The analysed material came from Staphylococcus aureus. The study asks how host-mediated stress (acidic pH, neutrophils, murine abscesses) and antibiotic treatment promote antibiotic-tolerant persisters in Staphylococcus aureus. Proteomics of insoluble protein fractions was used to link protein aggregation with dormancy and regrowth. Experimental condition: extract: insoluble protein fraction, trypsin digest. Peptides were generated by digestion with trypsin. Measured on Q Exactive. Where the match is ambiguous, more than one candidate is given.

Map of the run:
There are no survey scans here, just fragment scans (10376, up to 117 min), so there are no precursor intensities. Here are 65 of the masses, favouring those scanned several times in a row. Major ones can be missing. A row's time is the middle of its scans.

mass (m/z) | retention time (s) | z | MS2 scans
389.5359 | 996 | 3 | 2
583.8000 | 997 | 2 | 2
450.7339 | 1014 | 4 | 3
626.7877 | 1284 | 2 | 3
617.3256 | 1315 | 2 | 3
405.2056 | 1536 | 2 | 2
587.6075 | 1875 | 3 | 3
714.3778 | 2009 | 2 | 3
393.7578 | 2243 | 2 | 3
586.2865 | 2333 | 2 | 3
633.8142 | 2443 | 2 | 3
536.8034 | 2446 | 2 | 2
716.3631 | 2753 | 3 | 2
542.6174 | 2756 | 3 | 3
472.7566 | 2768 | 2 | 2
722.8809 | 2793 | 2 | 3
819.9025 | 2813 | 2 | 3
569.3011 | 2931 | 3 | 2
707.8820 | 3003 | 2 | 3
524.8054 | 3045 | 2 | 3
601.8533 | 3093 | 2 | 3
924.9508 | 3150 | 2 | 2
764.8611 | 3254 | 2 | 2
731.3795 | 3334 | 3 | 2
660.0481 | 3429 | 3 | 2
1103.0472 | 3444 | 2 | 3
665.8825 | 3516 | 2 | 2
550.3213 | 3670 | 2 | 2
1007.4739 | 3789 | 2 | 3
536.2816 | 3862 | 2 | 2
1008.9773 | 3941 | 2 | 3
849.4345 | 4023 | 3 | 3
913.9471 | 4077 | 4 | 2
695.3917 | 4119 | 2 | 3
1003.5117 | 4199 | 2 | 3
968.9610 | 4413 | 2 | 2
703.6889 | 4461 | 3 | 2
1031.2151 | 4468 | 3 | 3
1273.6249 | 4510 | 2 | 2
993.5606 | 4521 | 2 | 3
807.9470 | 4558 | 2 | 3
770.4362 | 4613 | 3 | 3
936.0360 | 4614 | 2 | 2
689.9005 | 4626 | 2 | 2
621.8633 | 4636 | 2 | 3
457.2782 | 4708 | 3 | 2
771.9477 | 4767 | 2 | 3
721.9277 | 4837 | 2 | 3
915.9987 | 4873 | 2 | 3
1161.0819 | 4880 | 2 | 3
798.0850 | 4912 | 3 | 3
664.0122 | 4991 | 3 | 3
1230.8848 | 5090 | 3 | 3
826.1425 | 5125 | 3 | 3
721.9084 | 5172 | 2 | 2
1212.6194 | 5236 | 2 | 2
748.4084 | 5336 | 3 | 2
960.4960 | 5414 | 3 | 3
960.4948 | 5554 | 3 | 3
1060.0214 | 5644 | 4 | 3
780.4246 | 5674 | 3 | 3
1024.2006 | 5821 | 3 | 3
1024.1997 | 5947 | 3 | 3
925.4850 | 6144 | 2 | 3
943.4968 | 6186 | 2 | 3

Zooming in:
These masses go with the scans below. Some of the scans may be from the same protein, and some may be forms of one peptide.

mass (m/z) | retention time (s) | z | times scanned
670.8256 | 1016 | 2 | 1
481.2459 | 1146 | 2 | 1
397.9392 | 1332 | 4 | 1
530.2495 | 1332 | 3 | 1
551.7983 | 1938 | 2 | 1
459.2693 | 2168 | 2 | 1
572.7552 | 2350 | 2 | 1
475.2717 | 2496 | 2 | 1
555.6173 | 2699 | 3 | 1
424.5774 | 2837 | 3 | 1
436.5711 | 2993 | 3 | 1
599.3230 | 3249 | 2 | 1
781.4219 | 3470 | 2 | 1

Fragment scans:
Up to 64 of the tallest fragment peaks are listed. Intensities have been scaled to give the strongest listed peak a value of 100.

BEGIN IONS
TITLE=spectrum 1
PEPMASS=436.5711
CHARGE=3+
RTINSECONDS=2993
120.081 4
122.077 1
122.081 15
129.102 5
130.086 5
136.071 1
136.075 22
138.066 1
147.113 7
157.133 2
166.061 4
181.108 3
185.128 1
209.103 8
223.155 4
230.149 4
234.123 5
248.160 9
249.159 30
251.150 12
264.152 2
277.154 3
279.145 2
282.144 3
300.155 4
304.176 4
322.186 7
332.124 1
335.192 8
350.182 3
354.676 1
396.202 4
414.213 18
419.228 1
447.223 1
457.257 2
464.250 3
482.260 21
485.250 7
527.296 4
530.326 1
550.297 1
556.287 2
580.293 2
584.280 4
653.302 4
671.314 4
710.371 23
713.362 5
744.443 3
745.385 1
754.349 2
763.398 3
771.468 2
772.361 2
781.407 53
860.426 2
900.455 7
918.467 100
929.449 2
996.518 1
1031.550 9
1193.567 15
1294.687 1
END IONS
Ranked matches:
1) IYIHAIDFSTK [98%]
Assignments: [(918.47, "y8"), (781.41, "y7"), (249.16, "a2"), (710.37, "y6"), (136.08, "imm(Y)"), (482.26, "y4"), (414.21, "internal YIH"), (251.15, "internal IH"), (1031.55, "y9"), (248.16, "y2"), (335.19, "y3"), (209.10, "internal HA"), (322.19, "internal IHA"), (485.25, "internal YIHA"), (900.46, "y8-H2O"), (147.11, "y1"), (129.10, "y1-H2O"), (130.09, "y1-NH3"), (300.16, "internal AID"), (230.15, "y2-H2O"), (223.16, "internal IH-CO"), (527.30, "b4"), (120.08, "imm(F)"), (277.15, "b2"), (181.11, "internal HA-CO"), (763.40, "y7-H2O"), (464.25, "y4-H2O"), (157.13, "internal AI-CO"), (264.15, "b4²⁺"), (447.22, "internal AIDF"), (185.13, "internal AI")]

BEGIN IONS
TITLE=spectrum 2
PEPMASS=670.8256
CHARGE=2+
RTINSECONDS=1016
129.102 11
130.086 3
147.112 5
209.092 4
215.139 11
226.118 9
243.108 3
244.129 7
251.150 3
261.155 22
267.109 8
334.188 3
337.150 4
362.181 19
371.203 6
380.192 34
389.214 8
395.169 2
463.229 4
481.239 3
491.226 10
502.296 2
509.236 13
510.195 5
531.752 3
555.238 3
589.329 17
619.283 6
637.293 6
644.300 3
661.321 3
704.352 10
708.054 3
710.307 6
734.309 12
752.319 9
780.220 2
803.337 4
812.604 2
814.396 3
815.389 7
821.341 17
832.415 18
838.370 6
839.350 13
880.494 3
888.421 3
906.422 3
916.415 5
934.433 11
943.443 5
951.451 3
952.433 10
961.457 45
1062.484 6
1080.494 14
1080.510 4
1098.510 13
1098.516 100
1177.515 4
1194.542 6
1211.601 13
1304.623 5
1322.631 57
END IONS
Ranked matches:
1) ELHEQDSLQNK [99%]
Assignments: [(1098.52, "y9"), (961.46, "y8"), (380.19, "b3"), (261.16, "y2"), (362.18, "b3-H2O"), (832.42, "y7"), (589.33, "y5"), (821.34, "b7-H2O"), (1080.49, "b9"), (1211.60, "y10"), (839.35, "b7"), (509.24, "b4"), (734.31, "b6-H2O"), (215.14, "a2"), (129.10, "y1-H2O"), (934.43, "b8-H2O"), (952.43, "b8"), (491.23, "b4-H2O"), (704.35, "y6"), (752.32, "b6"), (389.21, "y3"), (267.11, "internal HE"), (244.13, "y2-NH3"), (815.39, "y7-NH3"), (371.20, "y3-H2O"), (1062.48, "b9-H2O"), (637.29, "b5"), (1194.54, "b10"), (619.28, "b5-H2O"), (147.11, "y1"), (943.44, "y8-H2O"), (510.20, "internal HEQD"), (1177.52, "b10-NH3"), (1080.51, "y9-H2O"), (130.09, "y1-NH3"), (251.15, "internal LH"), (243.11, "internal QN"), (481.24, "a4"), (814.40, "y7-H2O"), (502.30, "y4"), (395.17, "internal HEQ")]

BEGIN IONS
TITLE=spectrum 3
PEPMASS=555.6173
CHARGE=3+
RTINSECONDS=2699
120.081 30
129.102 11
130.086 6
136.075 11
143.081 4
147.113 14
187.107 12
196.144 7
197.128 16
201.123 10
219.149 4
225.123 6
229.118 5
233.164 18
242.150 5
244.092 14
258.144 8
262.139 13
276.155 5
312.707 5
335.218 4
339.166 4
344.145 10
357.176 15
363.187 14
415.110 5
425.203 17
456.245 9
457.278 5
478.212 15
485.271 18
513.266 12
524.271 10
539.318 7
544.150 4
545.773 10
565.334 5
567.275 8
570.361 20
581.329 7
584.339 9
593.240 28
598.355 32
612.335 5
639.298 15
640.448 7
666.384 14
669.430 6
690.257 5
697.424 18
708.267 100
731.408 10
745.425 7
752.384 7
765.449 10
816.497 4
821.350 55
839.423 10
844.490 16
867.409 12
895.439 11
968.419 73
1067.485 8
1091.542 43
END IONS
Ranked matches:
1) IKDQIVFIDDDSEK [99%]
Assignments: [(708.27, "y6"), (968.42, "y8"), (821.35, "y7"), (598.36, "b5"), (120.08, "imm(F)"), (593.24, "y5"), (570.36, "a5"), (697.42, "b6"), (485.27, "b4"), (844.49, "b7"), (478.21, "y4"), (363.19, "y3"), (244.09, "internal DQ"), (147.11, "y1"), (129.10, "y1-H2O"), (344.15, "internal IDD"), (201.12, "internal ID-CO"), (456.25, "internal DQIV"), (1067.49, "y9"), (258.14, "y2-H2O"), (581.33, "b5-NH3"), (130.09, "y1-NH3"), (669.43, "a6"), (229.12, "internal ID"), (276.16, "y2"), (690.26, "y6-H2O"), (457.28, "a4"), (816.50, "a7")]
Likely co-fragmented peptide: QLDLDVYDK (2+), giving b2 242.15, y2 262.14, b3 357.18, y3 425.20, y4 524.27, y5 639.30, y6 752.38, y7 867.41

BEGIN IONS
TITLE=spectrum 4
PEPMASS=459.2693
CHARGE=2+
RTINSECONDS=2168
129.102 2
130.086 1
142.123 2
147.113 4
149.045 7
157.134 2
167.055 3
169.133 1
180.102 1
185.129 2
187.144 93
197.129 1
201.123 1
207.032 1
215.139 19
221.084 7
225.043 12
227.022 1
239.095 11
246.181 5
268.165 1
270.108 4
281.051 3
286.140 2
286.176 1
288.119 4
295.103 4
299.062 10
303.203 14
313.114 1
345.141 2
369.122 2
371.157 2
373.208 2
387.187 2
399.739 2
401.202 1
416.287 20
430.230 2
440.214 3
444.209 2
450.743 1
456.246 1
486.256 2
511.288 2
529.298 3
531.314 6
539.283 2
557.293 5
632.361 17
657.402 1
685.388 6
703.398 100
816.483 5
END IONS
Ranked matches:
1) TLATDIGVK [99%]
Assignments: [(703.40, "y7"), (187.14, "a2"), (416.29, "y4"), (215.14, "b2"), (632.36, "y6"), (303.20, "y3"), (685.39, "y7-H2O"), (531.31, "y5"), (246.18, "y2"), (816.48, "y8"), (147.11, "y1"), (288.12, "internal ATD"), (270.11, "internal ATD-H2O"), (387.19, "internal TDIG"), (286.14, "internal DIG"), (129.10, "y1-H2O"), (157.13, "internal LA-CO"), (185.13, "internal LA"), (399.74, "y8-H2O²⁺"), (401.20, "internal LATD"), (286.18, "b3"), (268.17, "b3-H2O"), (197.13, "b2-H2O"), (130.09, "y1-NH3")]

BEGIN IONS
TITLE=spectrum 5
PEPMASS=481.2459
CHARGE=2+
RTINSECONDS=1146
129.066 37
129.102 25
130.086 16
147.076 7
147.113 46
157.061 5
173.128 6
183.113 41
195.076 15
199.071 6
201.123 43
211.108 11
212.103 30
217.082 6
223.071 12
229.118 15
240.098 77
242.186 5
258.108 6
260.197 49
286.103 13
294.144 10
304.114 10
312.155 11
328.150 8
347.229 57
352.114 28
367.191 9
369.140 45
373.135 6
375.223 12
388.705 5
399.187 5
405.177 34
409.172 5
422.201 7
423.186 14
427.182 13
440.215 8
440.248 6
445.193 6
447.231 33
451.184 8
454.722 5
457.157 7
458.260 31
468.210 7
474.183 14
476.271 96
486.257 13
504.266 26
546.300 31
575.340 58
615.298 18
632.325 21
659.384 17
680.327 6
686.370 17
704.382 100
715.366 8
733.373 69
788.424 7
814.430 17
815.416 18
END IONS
Ranked matches:
1) EQEVESIK [99%]
Assignments: [(704.38, "y6"), (476.27, "y4"), (240.10, "b2-H2O"), (575.34, "y5"), (347.23, "y3"), (260.20, "y2"), (147.11, "y1"), (369.14, "b3-H2O"), (201.12, "internal SI"), (183.11, "internal SI-H2O"), (458.26, "y4-H2O"), (129.10, "y1-H2O"), (815.42, "y7-NH3"), (686.37, "y6-H2O"), (814.43, "y7-H2O"), (130.09, "y1-NH3"), (229.12, "internal EV"), (211.11, "internal EV-H2O"), (468.21, "b4-H2O"), (173.13, "internal SI-CO"), (445.19, "internal EVES"), (199.07, "internal ES-H2O"), (258.11, "b2"), (217.08, "internal ES"), (242.19, "y2-H2O")]

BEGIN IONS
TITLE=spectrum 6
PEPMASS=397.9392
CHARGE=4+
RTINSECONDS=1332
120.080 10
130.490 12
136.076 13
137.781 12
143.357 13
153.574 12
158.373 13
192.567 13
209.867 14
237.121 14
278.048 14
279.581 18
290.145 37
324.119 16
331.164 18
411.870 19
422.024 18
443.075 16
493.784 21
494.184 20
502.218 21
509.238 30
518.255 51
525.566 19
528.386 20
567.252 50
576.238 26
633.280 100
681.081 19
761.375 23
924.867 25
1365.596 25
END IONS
Ranked matches:
1) GVHSADFNKDDIDR [90%]
Assignments: [(633.28, "y5"), (518.26, "y4"), (567.25, "b6"), (290.15, "y2"), (761.38, "y6"), (120.08, "imm(F)")]

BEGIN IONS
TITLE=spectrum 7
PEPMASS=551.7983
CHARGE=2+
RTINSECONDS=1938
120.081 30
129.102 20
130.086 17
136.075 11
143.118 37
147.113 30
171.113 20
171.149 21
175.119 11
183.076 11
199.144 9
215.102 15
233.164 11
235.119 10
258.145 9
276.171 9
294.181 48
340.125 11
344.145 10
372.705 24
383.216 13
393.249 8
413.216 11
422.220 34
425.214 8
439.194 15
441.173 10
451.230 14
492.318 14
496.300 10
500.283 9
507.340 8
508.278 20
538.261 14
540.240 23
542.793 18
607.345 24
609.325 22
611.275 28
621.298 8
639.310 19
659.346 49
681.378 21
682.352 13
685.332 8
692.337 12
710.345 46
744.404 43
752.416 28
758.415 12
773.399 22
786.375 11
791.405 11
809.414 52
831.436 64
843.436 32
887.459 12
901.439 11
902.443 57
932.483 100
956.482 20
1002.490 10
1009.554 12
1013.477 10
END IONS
Ranked matches:
1) GLTSHDVVFK [99%]
Assignments: [(932.48, "y8"), (831.44, "y7"), (809.41, "b8"), (294.18, "y2"), (710.35, "b7"), (744.40, "y6"), (143.12, "a2"), (147.11, "y1"), (120.08, "imm(F)"), (611.28, "b6"), (607.35, "y5"), (372.71, "y6²⁺"), (171.15, "internal VV-CO"), (171.11, "b2"), (956.48, "b9"), (129.10, "y1-H2O"), (542.79, "prec-H2O²⁺"), (130.09, "y1-NH3"), (439.19, "internal SHDV"), (215.10, "internal DV"), (451.23, "internal HDVV"), (492.32, "y4"), (682.35, "a7"), (692.34, "b7-H2O"), (791.41, "b8-H2O"), (340.13, "internal SHD"), (441.17, "internal TSHD"), (199.14, "internal VV"), (276.17, "y2-H2O"), (393.25, "y3")]

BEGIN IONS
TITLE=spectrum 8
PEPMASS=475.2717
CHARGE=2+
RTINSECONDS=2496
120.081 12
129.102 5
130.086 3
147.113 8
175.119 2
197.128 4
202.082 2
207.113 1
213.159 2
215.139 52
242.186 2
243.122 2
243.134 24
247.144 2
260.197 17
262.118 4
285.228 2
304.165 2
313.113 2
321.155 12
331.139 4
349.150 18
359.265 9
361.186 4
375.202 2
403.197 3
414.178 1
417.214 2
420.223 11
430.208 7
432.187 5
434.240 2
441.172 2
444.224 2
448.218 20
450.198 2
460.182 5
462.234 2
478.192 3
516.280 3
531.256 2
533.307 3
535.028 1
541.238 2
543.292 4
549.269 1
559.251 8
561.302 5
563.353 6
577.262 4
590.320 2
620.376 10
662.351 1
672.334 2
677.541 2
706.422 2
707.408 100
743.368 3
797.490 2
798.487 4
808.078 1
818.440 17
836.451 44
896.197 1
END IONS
Ranked matches:
1) IESGGFVLK [99%]
Assignments: [(707.41, "y7"), (215.14, "a2"), (836.45, "y8"), (243.13, "b2"), (349.15, "internal SGGF"), (260.20, "y2"), (818.44, "y8-H2O"), (120.08, "imm(F)"), (620.38, "y6"), (359.27, "y3"), (147.11, "y1"), (563.35, "y5"), (129.10, "y1-H2O"), (262.12, "internal GGF"), (361.19, "internal GGFV"), (130.09, "y1-NH3"), (202.08, "internal SGG"), (242.19, "y2-H2O"), (213.16, "internal VL"), (304.17, "internal GFV"), (672.33, "b7-H2O"), (247.14, "internal FV")]

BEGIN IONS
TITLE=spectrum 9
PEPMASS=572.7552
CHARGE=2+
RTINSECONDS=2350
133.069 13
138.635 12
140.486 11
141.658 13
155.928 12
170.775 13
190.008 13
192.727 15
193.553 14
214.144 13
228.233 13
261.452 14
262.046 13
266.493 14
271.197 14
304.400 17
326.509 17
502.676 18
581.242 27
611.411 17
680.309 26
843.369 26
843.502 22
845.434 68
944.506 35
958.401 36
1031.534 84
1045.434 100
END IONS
Ranked matches:
1) VSDYVMDMGK [99%]
Assignments: [(1045.43, "y9"), (958.40, "y8"), (581.24, "y5"), (843.37, "y7"), (680.31, "y6")]

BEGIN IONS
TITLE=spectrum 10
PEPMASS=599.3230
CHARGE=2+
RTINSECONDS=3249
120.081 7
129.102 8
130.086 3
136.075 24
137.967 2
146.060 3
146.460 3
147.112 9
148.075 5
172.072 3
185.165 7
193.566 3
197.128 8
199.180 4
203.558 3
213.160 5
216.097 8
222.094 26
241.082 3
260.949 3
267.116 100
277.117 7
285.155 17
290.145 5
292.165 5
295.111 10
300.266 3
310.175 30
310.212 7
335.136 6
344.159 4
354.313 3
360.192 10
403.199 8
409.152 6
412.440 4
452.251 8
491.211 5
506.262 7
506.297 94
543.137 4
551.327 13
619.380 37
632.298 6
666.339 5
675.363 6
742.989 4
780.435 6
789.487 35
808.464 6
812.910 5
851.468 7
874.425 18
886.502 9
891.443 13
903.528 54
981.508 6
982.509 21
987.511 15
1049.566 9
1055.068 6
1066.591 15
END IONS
Ranked matches:
1) MYNGILPVYK [99%]
Assignments: [(267.12, "a2"), (506.30, "y4"), (903.53, "y8"), (619.38, "y5"), (789.49, "y7"), (310.18, "y2"), (136.08, "imm(Y)"), (285.16, "internal NGI"), (1066.59, "y9"), (295.11, "b2"), (360.19, "internal PVY"), (1049.57, "y9-NH3"), (886.50, "y8-NH3"), (147.11, "y1"), (129.10, "y1-H2O"), (197.13, "internal PV"), (310.21, "internal LPV"), (335.14, "internal YNG"), (409.15, "b3"), (292.17, "y2-H2O"), (130.09, "y1-NH3"), (172.07, "internal NG")]

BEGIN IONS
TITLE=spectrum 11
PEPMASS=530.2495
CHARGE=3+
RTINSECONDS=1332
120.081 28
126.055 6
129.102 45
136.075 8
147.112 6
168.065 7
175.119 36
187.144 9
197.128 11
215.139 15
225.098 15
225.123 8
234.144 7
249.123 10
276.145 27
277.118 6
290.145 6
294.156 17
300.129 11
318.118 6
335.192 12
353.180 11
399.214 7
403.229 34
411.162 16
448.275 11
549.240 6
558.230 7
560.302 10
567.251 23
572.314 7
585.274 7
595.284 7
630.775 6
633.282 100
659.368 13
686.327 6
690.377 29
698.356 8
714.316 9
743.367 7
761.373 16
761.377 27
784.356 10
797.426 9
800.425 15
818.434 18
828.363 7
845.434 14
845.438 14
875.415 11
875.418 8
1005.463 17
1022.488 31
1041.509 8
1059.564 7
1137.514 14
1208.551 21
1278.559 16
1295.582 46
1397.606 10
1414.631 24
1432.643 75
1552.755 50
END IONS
The same neutral mass as scan 6, in a different charge state and at about the same time. The peaks in common include scan 6's b6, y2, y5 and y6.
Ranked matches:
1) GVHSADFNKDDIDR [99%]
Assignments: [(633.28, "y5"), (1432.64, "y12"), (1295.58, "y11"), (129.10, "a2"), (175.12, "y1"), (403.23, "y3"), (1022.49, "y8"), (120.08, "imm(F)"), (761.38, "y6"), (276.15, "b3-H2O"), (1414.63, "b13"), (567.25, "b6"), (1208.55, "y10"), (294.16, "b3"), (1005.46, "y8-NH3"), (1278.56, "y11-NH3"), (411.16, "internal HSAD"), (225.10, "internal HS"), (1137.51, "y9"), (1397.61, "b13-NH3"), (714.32, "b7"), (875.42, "y7"), (743.37, "y6-H2O"), (828.36, "b8"), (686.33, "a7"), (549.24, "b6-H2O"), (290.15, "y2")]
Likely co-fragmented peptide: ELQNQLTSK (2+), giving y1 147.11, y2 234.14, y3 335.19, y4 448.28, y6 690.38, y7 818.43

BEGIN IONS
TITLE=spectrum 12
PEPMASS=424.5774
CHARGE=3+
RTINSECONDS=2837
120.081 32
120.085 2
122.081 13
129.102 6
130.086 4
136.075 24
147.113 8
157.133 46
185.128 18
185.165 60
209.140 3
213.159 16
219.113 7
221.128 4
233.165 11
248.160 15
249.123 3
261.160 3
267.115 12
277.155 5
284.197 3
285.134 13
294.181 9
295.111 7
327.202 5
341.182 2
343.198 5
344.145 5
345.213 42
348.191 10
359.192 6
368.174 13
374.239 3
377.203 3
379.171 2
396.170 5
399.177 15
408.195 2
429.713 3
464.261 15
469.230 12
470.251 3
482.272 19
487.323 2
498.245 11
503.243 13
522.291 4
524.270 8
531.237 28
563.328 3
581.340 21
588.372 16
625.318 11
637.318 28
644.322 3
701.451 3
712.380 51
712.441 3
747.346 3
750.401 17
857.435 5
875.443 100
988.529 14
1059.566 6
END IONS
Ranked matches:
1) VLAIYMVHPTK [99%]
Assignments: [(875.44, "y7"), (185.17, "a2"), (712.38, "y6"), (157.13, "internal LA-CO"), (345.21, "y3"), (531.24, "internal YMVH"), (136.08, "imm(Y)"), (581.34, "y5"), (482.27, "y4"), (185.13, "internal LA"), (213.16, "b2"), (248.16, "y2"), (464.26, "b8²⁺"), (988.53, "y8"), (368.17, "internal MVH"), (267.12, "internal YM-CO"), (348.19, "internal AIY"), (147.11, "y1"), (295.11, "internal YM"), (129.10, "y1-H2O"), (1059.57, "y9"), (277.16, "internal IY"), (857.44, "y7-H2O"), (327.20, "y3-H2O"), (130.09, "y1-NH3"), (284.20, "b3"), (563.33, "y5-H2O"), (429.71, "y7-NH3²⁺"), (408.20, "internal IYM")]

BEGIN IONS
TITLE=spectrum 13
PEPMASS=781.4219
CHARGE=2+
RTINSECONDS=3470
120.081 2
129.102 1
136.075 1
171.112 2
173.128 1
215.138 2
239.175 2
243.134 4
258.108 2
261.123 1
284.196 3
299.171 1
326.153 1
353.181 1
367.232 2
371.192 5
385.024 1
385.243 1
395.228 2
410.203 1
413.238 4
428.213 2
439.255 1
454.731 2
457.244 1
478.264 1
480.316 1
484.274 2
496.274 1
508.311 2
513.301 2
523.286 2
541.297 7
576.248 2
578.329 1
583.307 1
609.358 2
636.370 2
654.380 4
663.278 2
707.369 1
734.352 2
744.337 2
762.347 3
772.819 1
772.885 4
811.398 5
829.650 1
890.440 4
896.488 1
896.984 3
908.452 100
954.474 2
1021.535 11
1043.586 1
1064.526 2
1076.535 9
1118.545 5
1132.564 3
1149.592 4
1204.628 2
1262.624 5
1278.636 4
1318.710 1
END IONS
Ranked matches:
1) GIIEQIPPMYSSVK [98%]
Assignments: [(908.45, "y8"), (1021.54, "y9"), (541.30, "b5"), (371.19, "internal IEQ"), (811.40, "y7"), (654.38, "b6"), (413.24, "b4"), (1149.59, "y10"), (1278.64, "y11"), (890.44, "y8-H2O"), (243.13, "internal IE"), (284.20, "b3"), (1132.56, "y10-NH3"), (454.73, "y8²⁺"), (576.25, "internal PPMYS"), (663.28, "internal PPMYSS"), (171.11, "b2"), (395.23, "b4-H2O"), (258.11, "internal EQ"), (513.30, "a5"), (523.29, "b5-H2O"), (484.27, "internal IIEQ"), (636.37, "b6-H2O"), (215.14, "internal IE-CO"), (583.31, "y5"), (129.10, "y1-H2O"), (136.08, "imm(Y)"), (385.24, "a4"), (326.15, "internal PPM"), (353.18, "internal IEQ-H2O")]

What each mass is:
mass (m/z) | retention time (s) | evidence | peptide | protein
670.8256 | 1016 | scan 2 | ELHEQDSLQNK | truB
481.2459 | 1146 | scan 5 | EQEVESIK | mnhE1
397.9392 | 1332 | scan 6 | GVHSADFNKDDIDR | truB
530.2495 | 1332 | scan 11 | GVHSADFNKDDIDR | truB
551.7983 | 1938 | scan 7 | GLTSHDVVFK | truB
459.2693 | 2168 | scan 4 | TLATDIGVK | truB
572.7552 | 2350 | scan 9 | VSDYVMDMGK | truB
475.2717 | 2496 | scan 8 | IESGGFVLK | truB
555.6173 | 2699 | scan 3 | IKDQIVFIDDDSEK | truB
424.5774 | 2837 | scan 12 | VLAIYMVHPTK | truB
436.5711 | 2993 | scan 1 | IYIHAIDFSTK | mnhE1
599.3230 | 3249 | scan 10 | MYNGILPVYK | truB
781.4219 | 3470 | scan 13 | GIIEQIPPMYSSVK | a variant or close relative of truB

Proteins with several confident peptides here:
- Scans 1 and 5: 2 peptides of Na(+)/H(+) antiporter subunit E1 (mnhE1, P60690). These scans cover residues 128-146 of its 159 residues.
- Scans 2, 3, 4, 6, 7, 8, 9, 10, 11, 12 and 13: 10 peptides of tRNA pseudouridine synthase B (truB, P65854) or of its close relatives.